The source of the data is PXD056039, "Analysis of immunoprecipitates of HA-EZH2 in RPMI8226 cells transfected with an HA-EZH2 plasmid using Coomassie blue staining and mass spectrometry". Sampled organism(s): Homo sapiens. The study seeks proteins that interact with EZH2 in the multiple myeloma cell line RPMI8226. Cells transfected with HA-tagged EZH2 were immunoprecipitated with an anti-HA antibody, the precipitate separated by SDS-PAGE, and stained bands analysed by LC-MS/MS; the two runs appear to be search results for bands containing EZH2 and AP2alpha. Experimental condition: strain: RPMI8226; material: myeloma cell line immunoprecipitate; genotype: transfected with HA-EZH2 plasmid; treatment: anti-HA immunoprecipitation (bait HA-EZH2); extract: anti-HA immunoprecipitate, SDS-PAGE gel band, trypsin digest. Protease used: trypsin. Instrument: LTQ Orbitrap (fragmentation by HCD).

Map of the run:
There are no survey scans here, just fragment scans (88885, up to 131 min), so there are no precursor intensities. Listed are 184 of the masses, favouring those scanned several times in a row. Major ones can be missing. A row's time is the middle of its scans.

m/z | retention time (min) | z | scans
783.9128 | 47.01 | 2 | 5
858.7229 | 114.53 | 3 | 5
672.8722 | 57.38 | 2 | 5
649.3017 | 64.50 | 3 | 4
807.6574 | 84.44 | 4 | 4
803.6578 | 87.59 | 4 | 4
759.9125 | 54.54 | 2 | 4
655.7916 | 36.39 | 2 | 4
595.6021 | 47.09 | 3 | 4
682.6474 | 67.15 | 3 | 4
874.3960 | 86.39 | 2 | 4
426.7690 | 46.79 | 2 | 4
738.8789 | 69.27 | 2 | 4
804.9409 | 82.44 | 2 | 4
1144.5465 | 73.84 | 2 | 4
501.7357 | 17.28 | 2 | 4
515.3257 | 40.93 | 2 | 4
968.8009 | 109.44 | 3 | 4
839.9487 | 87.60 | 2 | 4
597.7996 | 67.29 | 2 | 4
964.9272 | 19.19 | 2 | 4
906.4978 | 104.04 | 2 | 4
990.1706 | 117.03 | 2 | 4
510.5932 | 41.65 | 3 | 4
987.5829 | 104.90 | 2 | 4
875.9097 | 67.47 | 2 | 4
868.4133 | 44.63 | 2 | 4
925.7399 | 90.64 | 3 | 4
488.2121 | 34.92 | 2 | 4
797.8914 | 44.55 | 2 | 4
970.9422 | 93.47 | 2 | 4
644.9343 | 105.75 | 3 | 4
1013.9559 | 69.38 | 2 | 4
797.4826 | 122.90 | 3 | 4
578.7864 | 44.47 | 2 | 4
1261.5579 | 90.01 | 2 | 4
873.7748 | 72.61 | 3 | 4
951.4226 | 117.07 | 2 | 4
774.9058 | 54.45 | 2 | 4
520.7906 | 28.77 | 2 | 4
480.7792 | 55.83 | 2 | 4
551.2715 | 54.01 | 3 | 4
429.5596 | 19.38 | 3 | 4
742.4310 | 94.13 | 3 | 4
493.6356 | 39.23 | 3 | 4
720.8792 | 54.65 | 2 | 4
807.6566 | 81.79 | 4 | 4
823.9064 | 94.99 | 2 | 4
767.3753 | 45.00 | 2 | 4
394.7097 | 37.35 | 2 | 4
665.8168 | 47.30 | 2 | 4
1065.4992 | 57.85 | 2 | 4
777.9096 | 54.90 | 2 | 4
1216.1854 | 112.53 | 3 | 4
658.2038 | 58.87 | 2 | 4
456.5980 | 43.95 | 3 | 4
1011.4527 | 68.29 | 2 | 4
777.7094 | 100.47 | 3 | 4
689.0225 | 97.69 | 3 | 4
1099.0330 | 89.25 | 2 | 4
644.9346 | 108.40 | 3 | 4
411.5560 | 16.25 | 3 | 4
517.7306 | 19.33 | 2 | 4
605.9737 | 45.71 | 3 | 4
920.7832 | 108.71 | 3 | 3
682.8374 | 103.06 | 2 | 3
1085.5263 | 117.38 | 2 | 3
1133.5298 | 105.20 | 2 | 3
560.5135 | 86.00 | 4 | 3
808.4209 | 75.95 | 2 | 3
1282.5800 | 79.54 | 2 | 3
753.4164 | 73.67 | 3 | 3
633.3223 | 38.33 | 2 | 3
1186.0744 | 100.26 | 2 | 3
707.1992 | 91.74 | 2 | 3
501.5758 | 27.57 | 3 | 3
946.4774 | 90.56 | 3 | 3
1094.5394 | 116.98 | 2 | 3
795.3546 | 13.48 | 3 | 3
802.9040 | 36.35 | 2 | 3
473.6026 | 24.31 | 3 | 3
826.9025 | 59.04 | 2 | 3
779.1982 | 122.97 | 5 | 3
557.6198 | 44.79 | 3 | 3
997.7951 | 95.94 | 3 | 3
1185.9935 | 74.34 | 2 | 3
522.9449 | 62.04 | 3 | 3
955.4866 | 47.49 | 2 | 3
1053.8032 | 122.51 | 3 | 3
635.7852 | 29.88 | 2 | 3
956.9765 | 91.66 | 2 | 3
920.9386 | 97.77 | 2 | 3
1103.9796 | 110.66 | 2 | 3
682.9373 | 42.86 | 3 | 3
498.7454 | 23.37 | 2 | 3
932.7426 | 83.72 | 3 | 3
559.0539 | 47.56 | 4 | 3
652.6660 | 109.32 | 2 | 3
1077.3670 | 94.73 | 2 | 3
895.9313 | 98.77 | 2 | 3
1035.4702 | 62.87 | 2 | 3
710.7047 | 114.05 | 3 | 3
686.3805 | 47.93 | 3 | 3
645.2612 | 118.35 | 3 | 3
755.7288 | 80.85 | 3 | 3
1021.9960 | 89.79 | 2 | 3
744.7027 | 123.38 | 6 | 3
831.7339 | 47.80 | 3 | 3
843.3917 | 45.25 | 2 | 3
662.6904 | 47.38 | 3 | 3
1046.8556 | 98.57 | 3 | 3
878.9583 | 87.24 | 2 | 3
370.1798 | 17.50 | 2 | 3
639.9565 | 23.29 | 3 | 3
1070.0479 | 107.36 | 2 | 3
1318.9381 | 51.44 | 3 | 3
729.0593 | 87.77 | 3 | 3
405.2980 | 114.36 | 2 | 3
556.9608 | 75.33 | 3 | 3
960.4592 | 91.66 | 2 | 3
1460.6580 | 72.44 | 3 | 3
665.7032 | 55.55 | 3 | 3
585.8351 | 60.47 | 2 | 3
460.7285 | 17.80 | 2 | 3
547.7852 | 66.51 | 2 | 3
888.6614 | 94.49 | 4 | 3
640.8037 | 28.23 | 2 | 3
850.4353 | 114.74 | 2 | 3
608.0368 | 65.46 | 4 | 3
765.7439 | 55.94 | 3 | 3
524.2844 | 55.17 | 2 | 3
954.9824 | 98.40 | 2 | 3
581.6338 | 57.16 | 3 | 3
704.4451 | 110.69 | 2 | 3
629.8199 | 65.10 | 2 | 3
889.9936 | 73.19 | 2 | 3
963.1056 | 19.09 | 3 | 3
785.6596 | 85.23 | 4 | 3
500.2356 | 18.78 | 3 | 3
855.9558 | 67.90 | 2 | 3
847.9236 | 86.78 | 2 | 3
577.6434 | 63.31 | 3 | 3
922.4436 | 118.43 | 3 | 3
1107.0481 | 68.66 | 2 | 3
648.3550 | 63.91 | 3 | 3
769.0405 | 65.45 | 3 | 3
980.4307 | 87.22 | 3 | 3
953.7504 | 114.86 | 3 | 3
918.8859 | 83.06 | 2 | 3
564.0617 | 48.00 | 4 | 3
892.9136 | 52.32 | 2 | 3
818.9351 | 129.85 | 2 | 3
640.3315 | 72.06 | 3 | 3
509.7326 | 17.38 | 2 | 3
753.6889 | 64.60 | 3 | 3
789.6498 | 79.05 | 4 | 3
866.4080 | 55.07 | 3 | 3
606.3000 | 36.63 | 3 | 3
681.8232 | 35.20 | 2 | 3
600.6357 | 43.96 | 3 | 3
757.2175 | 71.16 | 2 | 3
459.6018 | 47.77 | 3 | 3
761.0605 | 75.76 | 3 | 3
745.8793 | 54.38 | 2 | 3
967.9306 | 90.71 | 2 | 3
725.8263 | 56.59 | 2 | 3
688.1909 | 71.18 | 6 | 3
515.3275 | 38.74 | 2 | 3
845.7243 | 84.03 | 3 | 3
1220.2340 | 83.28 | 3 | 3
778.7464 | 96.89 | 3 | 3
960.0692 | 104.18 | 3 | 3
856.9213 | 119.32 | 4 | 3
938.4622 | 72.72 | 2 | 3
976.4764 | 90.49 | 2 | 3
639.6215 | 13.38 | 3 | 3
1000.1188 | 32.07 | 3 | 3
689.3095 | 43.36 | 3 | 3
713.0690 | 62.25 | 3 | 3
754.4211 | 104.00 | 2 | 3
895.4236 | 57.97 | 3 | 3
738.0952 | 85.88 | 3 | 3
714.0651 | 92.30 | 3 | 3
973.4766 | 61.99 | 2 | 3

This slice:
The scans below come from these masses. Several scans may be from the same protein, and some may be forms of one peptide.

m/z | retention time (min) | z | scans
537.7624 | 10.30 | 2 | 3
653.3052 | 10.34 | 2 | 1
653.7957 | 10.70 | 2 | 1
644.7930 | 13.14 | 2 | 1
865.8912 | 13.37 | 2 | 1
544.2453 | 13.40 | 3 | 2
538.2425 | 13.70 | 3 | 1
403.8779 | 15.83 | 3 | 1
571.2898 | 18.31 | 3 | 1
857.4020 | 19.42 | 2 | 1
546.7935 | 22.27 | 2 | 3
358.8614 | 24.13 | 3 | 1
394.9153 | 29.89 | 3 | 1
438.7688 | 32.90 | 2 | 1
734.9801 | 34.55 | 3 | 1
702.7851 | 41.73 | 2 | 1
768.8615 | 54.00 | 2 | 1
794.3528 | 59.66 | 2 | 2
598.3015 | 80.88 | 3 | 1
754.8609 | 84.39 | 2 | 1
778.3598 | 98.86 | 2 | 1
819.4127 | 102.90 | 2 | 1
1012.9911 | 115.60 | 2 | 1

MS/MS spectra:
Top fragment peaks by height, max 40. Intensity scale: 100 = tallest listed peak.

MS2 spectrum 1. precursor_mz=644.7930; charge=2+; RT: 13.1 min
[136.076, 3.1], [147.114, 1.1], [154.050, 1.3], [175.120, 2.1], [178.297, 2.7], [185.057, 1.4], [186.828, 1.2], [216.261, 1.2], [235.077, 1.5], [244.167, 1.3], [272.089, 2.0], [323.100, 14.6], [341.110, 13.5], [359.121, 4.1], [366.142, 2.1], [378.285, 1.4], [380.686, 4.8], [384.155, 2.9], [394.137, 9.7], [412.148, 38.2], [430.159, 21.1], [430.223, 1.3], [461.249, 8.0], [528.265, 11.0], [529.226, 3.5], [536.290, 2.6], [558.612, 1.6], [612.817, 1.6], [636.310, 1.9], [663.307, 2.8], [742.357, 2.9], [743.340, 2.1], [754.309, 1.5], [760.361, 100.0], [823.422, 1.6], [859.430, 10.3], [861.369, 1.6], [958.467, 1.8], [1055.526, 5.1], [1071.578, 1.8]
Labelled peaks:
175.120 → y1
185.057 → b2
272.089 → b3
341.110 → b4-18
359.121 → b4
380.686 → y7(2+)
412.148 → b5-18
430.159 → b5
430.223 → y8(2+)
461.249 → y4
529.226 → b6
663.307 → y6
742.357 → y7-18
743.340 → y7-17
760.361 → y7
859.430 → y8
Best match: SN[Ammonia-loss]SSAVPSDSQAR [0.70]; alternatively other [0.30]
From: Single-stranded DNA-binding protein 2 (SSBP2, P81877), if the peptide is right

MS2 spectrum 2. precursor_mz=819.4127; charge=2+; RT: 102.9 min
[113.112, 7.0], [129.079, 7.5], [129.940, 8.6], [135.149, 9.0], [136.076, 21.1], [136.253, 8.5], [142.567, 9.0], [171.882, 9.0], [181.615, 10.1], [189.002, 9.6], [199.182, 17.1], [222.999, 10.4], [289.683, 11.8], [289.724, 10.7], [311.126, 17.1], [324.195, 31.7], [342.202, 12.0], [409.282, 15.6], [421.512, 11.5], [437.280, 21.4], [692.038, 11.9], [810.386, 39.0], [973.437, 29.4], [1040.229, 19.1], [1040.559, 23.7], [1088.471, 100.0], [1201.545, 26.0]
Labelled peaks:
136.076 → Y immonium
324.195 → b3
342.202 → int. LID
409.282 → a4
437.280 → b4
810.386 → y7
973.437 → y8
1088.471 → y9
1201.545 → y10
Best match: [Gln->pyro-Glu]-QLVLIDYGDQYTAR [0.90]
From: Nucleoside diphosphate kinase homolog 7 (NME7, Q9Y5B8)

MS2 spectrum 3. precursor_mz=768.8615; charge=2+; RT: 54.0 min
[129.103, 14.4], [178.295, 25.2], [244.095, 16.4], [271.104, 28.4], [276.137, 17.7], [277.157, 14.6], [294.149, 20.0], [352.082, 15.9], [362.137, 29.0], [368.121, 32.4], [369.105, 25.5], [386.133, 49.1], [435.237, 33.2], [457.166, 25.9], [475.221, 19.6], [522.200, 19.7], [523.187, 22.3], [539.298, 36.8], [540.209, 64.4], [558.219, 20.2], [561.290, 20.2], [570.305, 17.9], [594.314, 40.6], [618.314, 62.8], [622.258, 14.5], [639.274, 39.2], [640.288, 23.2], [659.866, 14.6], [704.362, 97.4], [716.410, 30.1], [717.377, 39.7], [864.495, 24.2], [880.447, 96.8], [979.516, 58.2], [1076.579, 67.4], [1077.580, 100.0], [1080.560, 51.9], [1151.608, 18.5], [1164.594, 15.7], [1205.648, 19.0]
Labelled peaks:
129.103 → y1-18
244.095 → int. QD
271.104 → b2
368.121 → b3-18
369.105 → b3-17
386.133 → b3
457.166 → b4
540.209 → b5-18
558.219 → b5
561.290 → y5
618.314 → y6
639.274 → b6-18
717.377 → y7
880.447 → y8
979.516 → y9
1080.560 → y10
1151.608 → y11
Best match: [Formyl]-NQDATVYVGGLDEK [0.90]
From: Splicing factor 3B subunit 4 (SF3B4, Q15427)

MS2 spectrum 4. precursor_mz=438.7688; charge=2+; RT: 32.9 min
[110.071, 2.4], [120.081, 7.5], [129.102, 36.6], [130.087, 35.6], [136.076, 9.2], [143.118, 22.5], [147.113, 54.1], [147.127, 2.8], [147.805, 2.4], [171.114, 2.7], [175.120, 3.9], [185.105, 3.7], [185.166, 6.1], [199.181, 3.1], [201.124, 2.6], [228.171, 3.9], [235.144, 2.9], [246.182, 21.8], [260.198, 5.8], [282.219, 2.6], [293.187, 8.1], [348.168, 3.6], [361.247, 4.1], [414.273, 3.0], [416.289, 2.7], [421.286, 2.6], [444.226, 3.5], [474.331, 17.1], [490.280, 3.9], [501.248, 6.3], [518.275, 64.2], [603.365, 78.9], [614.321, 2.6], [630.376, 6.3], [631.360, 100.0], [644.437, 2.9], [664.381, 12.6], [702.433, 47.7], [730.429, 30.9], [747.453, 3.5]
Labelled peaks:
129.102 → y1-18
130.087 → y1-17
136.076 → Y immonium
143.118 → int. IG-28
147.113 → y1
171.114 → int. IG
185.105 → b1
228.171 → y2-18
246.182 → y2
348.168 → b2
416.289 → y4
444.226 → b3-17
490.280 → a4
501.248 → b4-17
518.275 → b4
603.365 → a5
631.360 → b5
702.433 → a6
730.429 → b6
Best match: [Formyl]-RYIGIVK [0.90]
From: Heterogeneous nuclear ribonucleoprotein F (HNRNPF, P52597)

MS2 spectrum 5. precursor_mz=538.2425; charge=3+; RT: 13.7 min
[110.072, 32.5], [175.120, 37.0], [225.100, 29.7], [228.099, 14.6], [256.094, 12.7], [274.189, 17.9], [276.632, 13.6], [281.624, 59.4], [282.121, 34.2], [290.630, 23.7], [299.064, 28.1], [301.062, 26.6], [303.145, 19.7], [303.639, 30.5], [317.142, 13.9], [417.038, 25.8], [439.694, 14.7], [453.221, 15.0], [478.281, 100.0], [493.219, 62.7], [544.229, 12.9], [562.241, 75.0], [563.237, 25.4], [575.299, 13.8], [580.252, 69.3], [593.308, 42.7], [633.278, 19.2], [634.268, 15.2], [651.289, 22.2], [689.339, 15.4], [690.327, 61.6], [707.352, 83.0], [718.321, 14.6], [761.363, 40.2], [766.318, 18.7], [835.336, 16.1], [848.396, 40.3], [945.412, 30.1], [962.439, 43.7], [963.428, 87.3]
Labelled peaks:
110.072 → H immonium
175.120 → y1
225.100 → b2
256.094 → int. ADS[Dehydrated]
274.189 → y2
281.624 → b6-18(2+)
282.121 → b3
290.630 → b6(2+)
317.142 → b7-18(2+)
478.281 → y4
493.219 → b5
562.241 → b6-18
575.299 → y5-18
580.252 → b6
593.308 → y5
633.278 → b7-18
634.268 → b7-17
651.289 → b7
689.339 → y6-18
690.327 → y6-17
707.352 → y6
761.363 → y7-17
766.318 → b8
835.336 → b9
945.412 → y9-17
962.439 → y9
Best match: HSGPNSADS[Dehydrated]ANDGFVR [0.80]; alternatively HSGPNSAD[Dehydrated]SANDGFVR [0.10]
From: Heterogeneous nuclear ribonucleoprotein F (HNRNPF, P52597)

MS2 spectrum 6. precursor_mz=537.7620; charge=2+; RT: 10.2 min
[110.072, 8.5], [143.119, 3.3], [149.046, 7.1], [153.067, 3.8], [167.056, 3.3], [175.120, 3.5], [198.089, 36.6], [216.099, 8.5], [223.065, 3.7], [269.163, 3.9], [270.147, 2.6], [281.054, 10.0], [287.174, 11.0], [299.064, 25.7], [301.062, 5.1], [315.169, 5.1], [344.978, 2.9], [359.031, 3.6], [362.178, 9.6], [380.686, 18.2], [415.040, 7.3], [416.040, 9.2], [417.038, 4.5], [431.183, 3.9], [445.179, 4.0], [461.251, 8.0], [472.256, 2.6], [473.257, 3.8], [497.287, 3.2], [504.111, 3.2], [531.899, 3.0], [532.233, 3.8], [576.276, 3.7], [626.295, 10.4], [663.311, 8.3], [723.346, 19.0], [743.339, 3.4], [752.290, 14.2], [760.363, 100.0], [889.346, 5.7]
Labelled peaks:
175.120 → y1
198.089 → b3-18
216.099 → b3
287.174 → a4
315.169 → b4
380.686 → y7(2+)
461.251 → y4
576.276 → y5
663.311 → y6
743.339 → y7-17
760.363 → y7
Best match: GSAVPSDSQAR [0.99]
From: Single-stranded DNA-binding protein 4 (SSBP4, Q9BWG4)
Apparently also in the isolation window: DRDYSDHPSGGSYR (3+, m/z 537.90): y6 626.295, y7 723.346, b6 752.290, b7 889.346

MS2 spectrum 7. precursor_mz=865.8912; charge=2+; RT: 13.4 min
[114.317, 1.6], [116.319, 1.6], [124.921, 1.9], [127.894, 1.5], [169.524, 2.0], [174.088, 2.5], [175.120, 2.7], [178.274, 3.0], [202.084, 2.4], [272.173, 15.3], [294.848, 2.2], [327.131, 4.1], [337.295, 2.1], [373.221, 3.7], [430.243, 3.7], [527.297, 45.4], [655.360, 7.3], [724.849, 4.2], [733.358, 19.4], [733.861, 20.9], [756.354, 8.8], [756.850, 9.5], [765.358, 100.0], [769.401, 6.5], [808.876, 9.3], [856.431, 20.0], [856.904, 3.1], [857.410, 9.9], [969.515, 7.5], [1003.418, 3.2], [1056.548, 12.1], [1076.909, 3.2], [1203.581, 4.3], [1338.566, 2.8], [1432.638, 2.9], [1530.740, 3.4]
Labelled peaks:
174.088 → a2
175.120 → y1
202.084 → b2
272.173 → y2
327.131 → int. PNN[Deamidated]
373.221 → y3
430.243 → y4
527.297 → y5
655.360 → y6
733.358 → y14-64(2+)
733.861 → y14-64(2+) M+1
756.354 → y14-18(2+)
756.850 → y14-17(2+)
765.358 → y14(2+)
769.401 → y7
808.876 → y15(2+)
856.431 → y8
969.515 → y9
1056.548 → y10
1203.581 → y11
Best match: NSPNN[Deamidated]M[Oxidation]SLSNQPGTPR [0.50]; alternatively NSPN[Deamidated]NM[Oxidation]SLSNQPGTPR [0.45]
From: Single-stranded DNA-binding protein 2 (SSBP2, P81877)

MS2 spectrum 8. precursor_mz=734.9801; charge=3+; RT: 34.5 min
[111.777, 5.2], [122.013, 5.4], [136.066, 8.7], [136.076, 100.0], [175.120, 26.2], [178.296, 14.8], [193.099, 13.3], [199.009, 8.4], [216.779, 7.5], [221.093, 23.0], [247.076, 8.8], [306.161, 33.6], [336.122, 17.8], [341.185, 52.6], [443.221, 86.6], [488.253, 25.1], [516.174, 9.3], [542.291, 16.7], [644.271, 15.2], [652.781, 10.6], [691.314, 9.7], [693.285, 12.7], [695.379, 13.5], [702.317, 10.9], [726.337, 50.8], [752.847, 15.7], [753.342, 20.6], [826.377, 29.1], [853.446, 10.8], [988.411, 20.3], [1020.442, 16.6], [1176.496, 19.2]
Labelled peaks:
136.076 → Y immonium
175.120 → y1
193.099 → a2
221.093 → b2
306.161 → y2
336.122 → b3
443.221 → y3
542.291 → y4
644.271 → y11-17(2+)
652.781 → y11(2+)
693.285 → y5
702.317 → y12(2+)
752.847 → y13(2+)
753.342 → y13(2+) M+1
826.377 → y14(2+)
988.411 → y8
1020.442 → y18(2+)
1176.496 → y10
Best match: YGDSEFTVQSTTGHC[Trioxidation]VHMR [0.90]
From: Heterogeneous nuclear ribonucleoprotein F (HNRNPF, P52597)

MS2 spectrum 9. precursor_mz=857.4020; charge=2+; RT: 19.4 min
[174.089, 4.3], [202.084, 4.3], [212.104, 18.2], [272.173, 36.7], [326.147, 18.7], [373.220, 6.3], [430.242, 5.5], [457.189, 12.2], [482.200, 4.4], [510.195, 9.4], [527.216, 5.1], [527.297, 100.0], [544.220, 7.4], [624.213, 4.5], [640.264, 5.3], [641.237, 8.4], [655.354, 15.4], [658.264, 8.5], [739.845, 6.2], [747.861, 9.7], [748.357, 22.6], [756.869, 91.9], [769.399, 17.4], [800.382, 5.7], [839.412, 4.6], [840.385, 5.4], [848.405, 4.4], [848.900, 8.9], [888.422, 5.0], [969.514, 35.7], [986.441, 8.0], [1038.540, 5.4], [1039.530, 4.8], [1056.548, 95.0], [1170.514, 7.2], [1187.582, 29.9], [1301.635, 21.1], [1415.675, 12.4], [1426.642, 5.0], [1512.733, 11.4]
Labelled peaks:
174.089 → a2
202.084 → b2
212.104 → int. PN
272.173 → y2
326.147 → int. PNN
373.220 → y3
430.242 → y4
457.189 → int. PNNM
510.195 → b5-17
527.297 → y5
544.220 → int. PNNMS
641.237 → b6-17
655.354 → y6
658.264 → b6
747.861 → y14-18(2+)
748.357 → y14-17(2+)
756.869 → y14(2+)
769.399 → y7
800.382 → y15(2+)
839.412 → y8-17
848.405 → parent-18(2+)
848.900 → parent-17(2+)
969.514 → y9
1038.540 → y10-18
1039.530 → y10-17
1056.548 → y10
1187.582 → y11
1301.635 → y12
1415.675 → y13
1512.733 → y14
Best match: NSPNNMSLSNQPGTPR [0.99]
From: Single-stranded DNA-binding protein 2 (SSBP2, P81877)

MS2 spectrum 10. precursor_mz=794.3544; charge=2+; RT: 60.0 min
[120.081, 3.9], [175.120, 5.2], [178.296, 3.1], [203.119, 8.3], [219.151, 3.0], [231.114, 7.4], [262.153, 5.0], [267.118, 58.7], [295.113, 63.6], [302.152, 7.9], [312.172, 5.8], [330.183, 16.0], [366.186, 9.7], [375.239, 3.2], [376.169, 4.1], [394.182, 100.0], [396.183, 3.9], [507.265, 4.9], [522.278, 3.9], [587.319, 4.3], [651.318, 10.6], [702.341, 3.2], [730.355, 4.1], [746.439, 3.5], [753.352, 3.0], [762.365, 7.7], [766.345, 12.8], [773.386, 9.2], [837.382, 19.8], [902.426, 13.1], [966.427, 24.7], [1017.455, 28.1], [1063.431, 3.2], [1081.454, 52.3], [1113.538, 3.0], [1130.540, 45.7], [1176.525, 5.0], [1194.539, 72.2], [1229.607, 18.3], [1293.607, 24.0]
Labelled peaks:
120.081 → F immonium
175.120 → y1
231.114 → b2-64
262.153 → y2
267.118 → a2
295.113 → b2
330.183 → b3-64
366.186 → a3
375.239 → y3
376.169 → b3-18
394.182 → b3
507.265 → b4
522.278 → y4
587.319 → y5-64
651.318 → y5
762.365 → parent-64(2+)
766.345 → y6
773.386 → y7-64
837.382 → y7
902.426 → y8-64
966.427 → y8
1017.455 → y9-64
1081.454 → y9
1130.540 → y10-64
1176.525 → y10-18
1194.539 → y10
1229.607 → y11-64
1293.607 → y11
Best match: M[Oxidation]FVLDEADEM[Oxidation]LSR [0.99]
From: Eukaryotic initiation factor 4A-I (EIF4A1, P60842) (or a close relative)

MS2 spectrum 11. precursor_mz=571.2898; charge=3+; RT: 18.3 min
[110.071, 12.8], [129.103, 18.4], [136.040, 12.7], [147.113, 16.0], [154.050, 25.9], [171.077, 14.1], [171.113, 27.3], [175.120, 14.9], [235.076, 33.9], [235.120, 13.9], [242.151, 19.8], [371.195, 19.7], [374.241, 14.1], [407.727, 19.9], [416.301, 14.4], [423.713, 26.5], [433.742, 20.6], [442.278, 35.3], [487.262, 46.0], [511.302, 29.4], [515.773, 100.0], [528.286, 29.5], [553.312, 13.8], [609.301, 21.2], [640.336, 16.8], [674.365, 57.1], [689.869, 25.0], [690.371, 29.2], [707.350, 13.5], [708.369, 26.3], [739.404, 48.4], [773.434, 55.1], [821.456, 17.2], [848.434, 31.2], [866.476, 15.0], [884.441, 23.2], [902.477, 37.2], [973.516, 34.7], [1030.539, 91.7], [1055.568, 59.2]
Labelled peaks:
110.071 → H immonium
171.077 → b2-64
175.120 → y1
235.076 → b2
371.195 → int. VAEA
528.286 → y9(2+)
609.301 → y5
640.336 → y11(2+)
689.869 → y12(2+)
690.371 → y12(2+) M+1
708.369 → y6
739.404 → y13(2+)
821.456 → y7
1055.568 → y9
Best match: SM[Oxidation]VVSHPHLVAEAYR [0.99]
From: Speckle-type POZ protein (SPOP, O43791)

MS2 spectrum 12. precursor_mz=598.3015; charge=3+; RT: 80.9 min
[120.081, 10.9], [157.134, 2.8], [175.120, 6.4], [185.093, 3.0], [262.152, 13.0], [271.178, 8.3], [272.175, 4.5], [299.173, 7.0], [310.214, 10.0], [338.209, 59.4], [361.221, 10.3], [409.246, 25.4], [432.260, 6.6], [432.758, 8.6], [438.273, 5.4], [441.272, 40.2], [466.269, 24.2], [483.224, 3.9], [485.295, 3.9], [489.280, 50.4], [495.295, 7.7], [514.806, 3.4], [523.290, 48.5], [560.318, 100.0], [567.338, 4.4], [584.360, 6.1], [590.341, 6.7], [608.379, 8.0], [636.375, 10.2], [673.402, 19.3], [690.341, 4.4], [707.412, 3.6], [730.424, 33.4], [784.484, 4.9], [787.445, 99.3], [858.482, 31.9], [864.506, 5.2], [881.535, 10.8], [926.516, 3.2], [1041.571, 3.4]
Labelled peaks:
175.120 → y1
262.152 → y2
299.173 → int. QVA
361.221 → y3
432.260 → y4
787.445 → y7
858.482 → y8
Best match: ANEKTESSSAQQVAVSR via the M+1 peak [0.85]; alternatively other [0.15]
From: Bromodomain-containing protein 2 (BRD2, P25440)

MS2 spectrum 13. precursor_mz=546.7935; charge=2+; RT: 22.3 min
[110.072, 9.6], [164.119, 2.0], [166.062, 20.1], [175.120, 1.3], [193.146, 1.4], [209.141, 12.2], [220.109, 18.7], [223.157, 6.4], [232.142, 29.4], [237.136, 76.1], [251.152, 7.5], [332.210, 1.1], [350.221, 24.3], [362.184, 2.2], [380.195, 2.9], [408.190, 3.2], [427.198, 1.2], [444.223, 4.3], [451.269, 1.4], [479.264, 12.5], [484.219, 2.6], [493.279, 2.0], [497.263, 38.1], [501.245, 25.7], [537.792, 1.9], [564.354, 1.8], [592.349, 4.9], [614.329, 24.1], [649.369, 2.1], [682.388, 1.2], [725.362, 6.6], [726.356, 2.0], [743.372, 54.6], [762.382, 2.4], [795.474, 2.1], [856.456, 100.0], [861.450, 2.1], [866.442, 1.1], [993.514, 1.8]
Labelled peaks:
110.072 → H immonium
175.120 → y1
209.141 → a2
223.157 → int. HI-28
232.142 → y2
237.136 → b2
251.152 → int. HI
332.210 → b3-18
350.221 → b3
362.184 → int. HIE-18
380.195 → int. HIE
427.198 → y4-17
444.223 → y4
451.269 → a4
479.264 → b4
484.219 → y5-17
493.279 → int. HIEI
497.263 → y9(2+)
501.245 → y5
537.792 → parent-18(2+)
564.354 → a5
592.349 → b5
614.329 → y6
649.369 → b6
725.362 → y7-18
743.372 → y7
856.456 → y8
861.450 → b8
993.514 → y9
Best match: VHIEIGPDGR [0.99]
From: Heterogeneous nuclear ribonucleoprotein F (HNRNPF, P52597) (or a close relative)

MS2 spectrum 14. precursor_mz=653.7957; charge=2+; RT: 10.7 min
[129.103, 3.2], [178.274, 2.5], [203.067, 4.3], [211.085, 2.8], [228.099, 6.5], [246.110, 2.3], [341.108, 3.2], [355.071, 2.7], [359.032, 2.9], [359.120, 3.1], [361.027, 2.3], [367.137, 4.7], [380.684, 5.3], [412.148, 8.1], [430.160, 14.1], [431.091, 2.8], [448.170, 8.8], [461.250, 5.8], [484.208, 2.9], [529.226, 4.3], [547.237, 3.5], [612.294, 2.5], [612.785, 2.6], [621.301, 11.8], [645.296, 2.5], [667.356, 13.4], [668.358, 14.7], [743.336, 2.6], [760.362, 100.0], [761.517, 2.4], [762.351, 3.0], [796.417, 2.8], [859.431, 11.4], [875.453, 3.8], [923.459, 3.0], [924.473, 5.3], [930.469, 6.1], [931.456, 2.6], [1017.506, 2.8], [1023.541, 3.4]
Labelled peaks:
203.067 → b2
228.099 → int. SSA-18
246.110 → int. SSA
359.120 → b4-18
380.684 → y7(2+)
430.160 → b5-18
448.170 → b5
461.250 → y4
529.226 → b6-18
547.237 → b6
743.336 → y7-17
760.362 → y7
859.431 → y8
930.469 → y9
1017.506 → y10
Best match: SN[Deamidated]SSAVPSDSQAR [0.98]
From: Single-stranded DNA-binding protein 2 (SSBP2, P81877)

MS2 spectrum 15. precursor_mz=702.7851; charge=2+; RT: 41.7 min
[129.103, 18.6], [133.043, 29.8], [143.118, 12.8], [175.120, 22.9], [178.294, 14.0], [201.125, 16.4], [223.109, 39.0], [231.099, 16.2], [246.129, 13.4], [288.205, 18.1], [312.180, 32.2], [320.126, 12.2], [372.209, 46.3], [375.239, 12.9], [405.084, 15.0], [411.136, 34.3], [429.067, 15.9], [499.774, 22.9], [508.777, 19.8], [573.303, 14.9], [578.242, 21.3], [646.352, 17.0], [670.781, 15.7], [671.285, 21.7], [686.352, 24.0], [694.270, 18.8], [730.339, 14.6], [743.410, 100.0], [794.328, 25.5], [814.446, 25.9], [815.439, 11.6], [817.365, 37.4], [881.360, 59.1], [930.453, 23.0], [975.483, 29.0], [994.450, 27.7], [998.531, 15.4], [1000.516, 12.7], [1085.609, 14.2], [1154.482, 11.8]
Labelled peaks:
133.043 → C(cam) immonium
175.120 → y1
223.109 → a2
312.180 → y2
411.136 → b3
694.270 → parent-17(2+)
794.328 → y6
817.365 → y7-64
881.360 → y7
930.453 → y8-64
994.450 → y8
1154.482 → y9
Best match: SYC[Carbamidomethyl]LSGM[Oxidation]YDHR [0.99]
From: Heterogeneous nuclear ribonucleoprotein F (HNRNPF, P52597)

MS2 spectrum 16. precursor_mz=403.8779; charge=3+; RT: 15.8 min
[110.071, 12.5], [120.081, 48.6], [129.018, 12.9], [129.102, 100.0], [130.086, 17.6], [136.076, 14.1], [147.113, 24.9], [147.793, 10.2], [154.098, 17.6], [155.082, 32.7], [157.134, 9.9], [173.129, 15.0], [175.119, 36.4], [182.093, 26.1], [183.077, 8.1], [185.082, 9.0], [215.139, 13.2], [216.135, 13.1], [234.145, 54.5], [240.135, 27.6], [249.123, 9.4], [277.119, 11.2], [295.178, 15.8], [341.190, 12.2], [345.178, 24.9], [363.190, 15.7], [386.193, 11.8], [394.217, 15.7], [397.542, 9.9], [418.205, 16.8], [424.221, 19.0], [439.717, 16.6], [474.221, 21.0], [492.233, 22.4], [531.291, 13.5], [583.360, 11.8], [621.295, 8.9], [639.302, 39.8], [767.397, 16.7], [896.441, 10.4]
Labelled peaks:
120.081 → F immonium
129.102 → y1-18
130.086 → y1-17
147.113 → y1
182.093 → b2-18
183.077 → b2-17
216.135 → y2-18
234.145 → y2
249.123 → int. FE-28
277.119 → int. FE
295.178 → b3-18
345.178 → y3-18
363.190 → y3
397.542 → parent-18(3+)
424.221 → b4-18
439.717 → y7-18(2+)
474.221 → y4-18
492.233 → y4
621.295 → y5-18
639.302 → y5
767.397 → y6
896.441 → y7
Best match: QALEKFEESK via the M+1 peak [0.99]
From: Endophilin-A2 (SH3GL1, Q99961)

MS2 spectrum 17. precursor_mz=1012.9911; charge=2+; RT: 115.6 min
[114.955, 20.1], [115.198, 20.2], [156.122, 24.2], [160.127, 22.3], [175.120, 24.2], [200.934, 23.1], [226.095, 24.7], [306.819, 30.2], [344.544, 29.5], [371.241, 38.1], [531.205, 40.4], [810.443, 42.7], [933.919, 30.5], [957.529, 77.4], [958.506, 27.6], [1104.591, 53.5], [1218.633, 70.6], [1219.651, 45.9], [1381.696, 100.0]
Labelled peaks:
175.120 → y1
371.241 → y3
531.205 → b5
810.443 → y7
957.529 → y8
1104.591 → y9
1218.633 → y10
1381.696 → y11
Best match: ATENDIYNFFS[Formyl]PLNPVR [0.85]; alternatively other [0.15]
From: Heterogeneous nuclear ribonucleoprotein F (HNRNPF, P52597) (or a close relative)

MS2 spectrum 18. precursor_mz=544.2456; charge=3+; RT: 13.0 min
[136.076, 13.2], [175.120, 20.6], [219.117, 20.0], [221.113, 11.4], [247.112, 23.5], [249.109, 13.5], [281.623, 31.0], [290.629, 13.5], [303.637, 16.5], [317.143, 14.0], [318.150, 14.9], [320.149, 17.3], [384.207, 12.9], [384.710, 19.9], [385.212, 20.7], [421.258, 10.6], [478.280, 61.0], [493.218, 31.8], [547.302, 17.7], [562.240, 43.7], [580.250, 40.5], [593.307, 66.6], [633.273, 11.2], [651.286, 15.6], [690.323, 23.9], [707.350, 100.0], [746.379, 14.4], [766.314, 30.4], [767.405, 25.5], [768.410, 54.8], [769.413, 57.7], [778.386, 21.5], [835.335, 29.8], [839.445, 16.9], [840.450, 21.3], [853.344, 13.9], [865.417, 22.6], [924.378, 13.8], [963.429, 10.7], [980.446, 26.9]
Labelled peaks:
175.120 → y1
247.112 → b5(2+)
281.623 → b6-18(2+)
290.629 → b6(2+)
317.143 → b7-18(2+)
421.258 → y3
478.280 → y4
493.218 → b5
562.240 → b6-18
580.250 → b6
593.307 → y5
633.273 → b7-18
651.286 → b7
690.323 → y6-17
707.350 → y6
766.314 → b8
778.386 → y7
835.335 → b9-18
853.344 → b9
865.417 → y8
924.378 → b10
963.429 → y9-17
980.446 → y9
Best match: HSGPNSADSANDGFVR [0.99]
From: Heterogeneous nuclear ribonucleoprotein F (HNRNPF, P52597)

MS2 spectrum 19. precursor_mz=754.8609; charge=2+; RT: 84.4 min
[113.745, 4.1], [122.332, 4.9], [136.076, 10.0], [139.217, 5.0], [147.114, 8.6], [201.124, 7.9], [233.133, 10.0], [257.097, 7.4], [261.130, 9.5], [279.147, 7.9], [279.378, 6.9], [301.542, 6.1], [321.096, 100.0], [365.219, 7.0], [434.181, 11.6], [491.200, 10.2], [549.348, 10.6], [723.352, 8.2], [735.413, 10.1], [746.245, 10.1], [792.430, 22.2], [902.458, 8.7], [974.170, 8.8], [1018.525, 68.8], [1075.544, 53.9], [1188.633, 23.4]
Labelled peaks:
147.114 → y1
233.133 → int. M[Oxidation]L-28
257.097 → b2-64
261.130 → int. M[Oxidation]L
321.096 → b2
434.181 → b3
491.200 → b4
549.348 → y5
735.413 → y7
792.430 → y8
1018.525 → y10
1075.544 → y11
1188.633 → y12
Best match: [Acetyl]-MM[Oxidation]LGPEGGEGFVVK [0.60]; alternatively [Acetyl]-M[Oxidation]MLGPEGGEGFVVK [0.40]
From: Heterogeneous nuclear ribonucleoprotein F (HNRNPF, P52597)

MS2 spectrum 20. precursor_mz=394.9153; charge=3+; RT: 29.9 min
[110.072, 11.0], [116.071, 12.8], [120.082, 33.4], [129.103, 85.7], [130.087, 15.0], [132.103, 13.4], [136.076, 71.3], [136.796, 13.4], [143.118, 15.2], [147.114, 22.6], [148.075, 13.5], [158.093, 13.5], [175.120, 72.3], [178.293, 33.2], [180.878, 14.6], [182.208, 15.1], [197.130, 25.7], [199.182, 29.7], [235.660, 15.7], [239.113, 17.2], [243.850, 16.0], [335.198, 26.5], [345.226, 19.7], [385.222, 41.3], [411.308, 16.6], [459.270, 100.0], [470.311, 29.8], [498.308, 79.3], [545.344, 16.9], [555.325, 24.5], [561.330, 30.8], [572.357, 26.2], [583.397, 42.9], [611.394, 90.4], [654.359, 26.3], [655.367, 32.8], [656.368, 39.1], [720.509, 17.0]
Labelled peaks:
120.082 → b2-17(2+)
158.093 → y1-17
175.120 → y1
345.226 → y3
385.222 → b3
459.270 → y4
470.311 → a4
498.308 → b4
555.325 → y5-17
572.357 → y5
583.397 → a5
611.394 → b5
Best match: VREIIINAVR [0.99]
From: Ribonucleoside-diphosphate reductase subunit M2 (RRM2, P31350)

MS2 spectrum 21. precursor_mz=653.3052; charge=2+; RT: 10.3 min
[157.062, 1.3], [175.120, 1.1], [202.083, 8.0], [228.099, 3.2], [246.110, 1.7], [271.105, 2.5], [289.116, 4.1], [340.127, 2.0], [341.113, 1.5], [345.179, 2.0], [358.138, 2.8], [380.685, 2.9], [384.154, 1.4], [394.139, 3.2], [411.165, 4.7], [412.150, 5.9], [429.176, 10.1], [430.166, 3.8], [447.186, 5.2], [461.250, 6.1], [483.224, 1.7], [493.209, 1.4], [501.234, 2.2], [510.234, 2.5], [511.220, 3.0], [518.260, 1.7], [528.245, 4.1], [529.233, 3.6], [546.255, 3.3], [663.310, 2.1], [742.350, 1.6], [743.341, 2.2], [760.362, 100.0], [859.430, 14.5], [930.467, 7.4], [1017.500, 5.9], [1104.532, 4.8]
Compared with scan 14, the neutral mass is about 0.98 Da lighter. Recurring here: scan 14's y4, y7, y7(2+), y8, y9 and y10. Shifted by that mass: scan 14's b2 to 202.083, b5 to 447.186, b6 to 546.255.
Labelled peaks:
175.120 → y1
202.083 → b2
228.099 → int. SSA-18
246.110 → int. SSA
271.105 → b3-18
289.116 → b3
345.179 → int. SSAV
358.138 → b4-18
380.685 → y7(2+)
429.176 → b5-18
447.186 → b5
461.250 → y4
518.260 → a6
528.245 → b6-18
529.233 → b6-17
546.255 → b6
663.310 → y6
742.350 → y7-18
743.341 → y7-17
760.362 → y7
859.430 → y8
930.467 → y9
1017.500 → y10
1104.532 → y11
Best match: SNSSAVPSDSQAR [0.99]
From: Single-stranded DNA-binding protein 2 (SSBP2, P81877)

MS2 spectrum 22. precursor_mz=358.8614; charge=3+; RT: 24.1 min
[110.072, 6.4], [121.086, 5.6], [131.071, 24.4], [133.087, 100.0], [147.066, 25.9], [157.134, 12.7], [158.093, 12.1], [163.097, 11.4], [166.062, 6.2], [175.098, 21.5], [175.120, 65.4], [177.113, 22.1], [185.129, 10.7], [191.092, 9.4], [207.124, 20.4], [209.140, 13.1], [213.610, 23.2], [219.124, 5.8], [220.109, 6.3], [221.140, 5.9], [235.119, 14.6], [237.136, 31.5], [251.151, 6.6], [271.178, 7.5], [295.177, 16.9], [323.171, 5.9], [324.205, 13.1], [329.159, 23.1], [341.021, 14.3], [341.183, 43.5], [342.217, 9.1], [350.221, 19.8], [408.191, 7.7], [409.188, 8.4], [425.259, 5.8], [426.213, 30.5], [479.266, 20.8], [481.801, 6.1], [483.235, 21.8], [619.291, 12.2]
Relative to scan 13, the neutral mass is about 18.01 Da lighter. The peaks in common include that scan's b2, b3, b4 and y1. Moved by the same mass: scan 13's y4 to 426.213, y5 to 483.235.
Labelled peaks:
110.072 → H immonium
158.093 → y1-17
175.120 → y1
209.140 → a2
213.610 → y4(2+)
219.124 → b2-18
237.136 → b2
329.159 → y3
350.221 → b3
409.188 → y4-17
426.213 → y4
479.266 → b4
483.235 → y5
Best match: VHIEIGPD[Dehydrated]GR [0.85]; alternatively other [0.15]
From: Heterogeneous nuclear ribonucleoprotein F (HNRNPF, P52597) (or a close relative)

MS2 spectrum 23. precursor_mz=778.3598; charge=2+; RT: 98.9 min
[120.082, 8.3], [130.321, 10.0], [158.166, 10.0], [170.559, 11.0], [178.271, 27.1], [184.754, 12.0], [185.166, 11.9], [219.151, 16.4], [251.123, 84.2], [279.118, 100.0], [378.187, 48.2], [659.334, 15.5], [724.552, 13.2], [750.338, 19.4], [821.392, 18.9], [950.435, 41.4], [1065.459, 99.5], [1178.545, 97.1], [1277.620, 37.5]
Labelled peaks:
120.082 → F immonium
251.123 → a2
279.118 → b2
378.187 → b3
750.338 → y6
821.392 → y7
950.435 → y8
1065.459 → y9
1178.545 → y10
1277.620 → y11
Best match: MFVLDEADEMLSR [0.99]
From: Eukaryotic initiation factor 4A-I (EIF4A1, P60842) (or a close relative)

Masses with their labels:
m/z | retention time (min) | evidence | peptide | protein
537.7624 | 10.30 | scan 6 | GSAVPSDSQAR | SSBP4
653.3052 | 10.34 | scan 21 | SNSSAVPSDSQAR | SSBP2
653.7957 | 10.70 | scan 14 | SN[Deamidated]SSAVPSDSQAR | SSBP2
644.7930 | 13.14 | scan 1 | SN[Ammonia-loss]SSAVPSDSQAR (uncertain) | SSBP2, if the peptide is right
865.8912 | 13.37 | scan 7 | NSPNN[Deamidated]M[Oxidation]SLSNQPGTPR (site uncertain) | SSBP2
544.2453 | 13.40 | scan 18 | HSGPNSADSANDGFVR | HNRNPF
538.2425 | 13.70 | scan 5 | HSGPNSADS[Dehydrated]ANDGFVR (site uncertain) | HNRNPF
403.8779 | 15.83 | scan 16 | QALEKFEESK via the M+1 peak | SH3GL1
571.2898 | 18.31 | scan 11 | SM[Oxidation]VVSHPHLVAEAYR | SPOP
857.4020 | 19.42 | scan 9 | NSPNNMSLSNQPGTPR | SSBP2
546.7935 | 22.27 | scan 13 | VHIEIGPDGR | HNRNPF (or a close relative)
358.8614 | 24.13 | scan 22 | VHIEIGPD[Dehydrated]GR | HNRNPF (or a close relative)
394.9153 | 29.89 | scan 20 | VREIIINAVR | RRM2
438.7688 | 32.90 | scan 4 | [Formyl]-RYIGIVK | HNRNPF
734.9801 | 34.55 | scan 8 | YGDSEFTVQSTTGHC[Trioxidation]VHMR | HNRNPF
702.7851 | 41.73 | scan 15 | SYC[Carbamidomethyl]LSGM[Oxidation]YDHR | HNRNPF
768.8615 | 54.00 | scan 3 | [Formyl]-NQDATVYVGGLDEK | SF3B4
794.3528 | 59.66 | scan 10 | M[Oxidation]FVLDEADEM[Oxidation]LSR | EIF4A1 (or a close relative)
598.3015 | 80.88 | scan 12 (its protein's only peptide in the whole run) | ANEKTESSSAQQVAVSR via the M+1 peak | BRD2 (rests on one peptide)
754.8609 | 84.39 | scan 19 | [Acetyl]-MM[Oxidation]LGPEGGEGFVVK (site uncertain) | HNRNPF
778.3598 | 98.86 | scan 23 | MFVLDEADEMLSR | EIF4A1 (or a close relative)
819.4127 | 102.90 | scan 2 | [Gln->pyro-Glu]-QLVLIDYGDQYTAR | NME7
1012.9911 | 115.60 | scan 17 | ATENDIYNFFS[Formyl]PLNPVR | HNRNPF (or a close relative)

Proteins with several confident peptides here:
- Scans 4, 5, 8, 13, 15, 17, 18, 19 and 22: 7 peptides of Heterogeneous nuclear ribonucleoprotein F (HNRNPF, P52597). These scans cover residues 1-14, 99-114, 218-224, 265-294 and 300-326 of its 415 residues. 2 of the peptides could also come from a close relative.
- Scans 7, 9, 14 and 21: 2 peptides of Single-stranded DNA-binding protein 2 (SSBP2, P81877). These scans cover residues 7-19 and 320-335 of its 361 residues. Scan 1 may belong here too.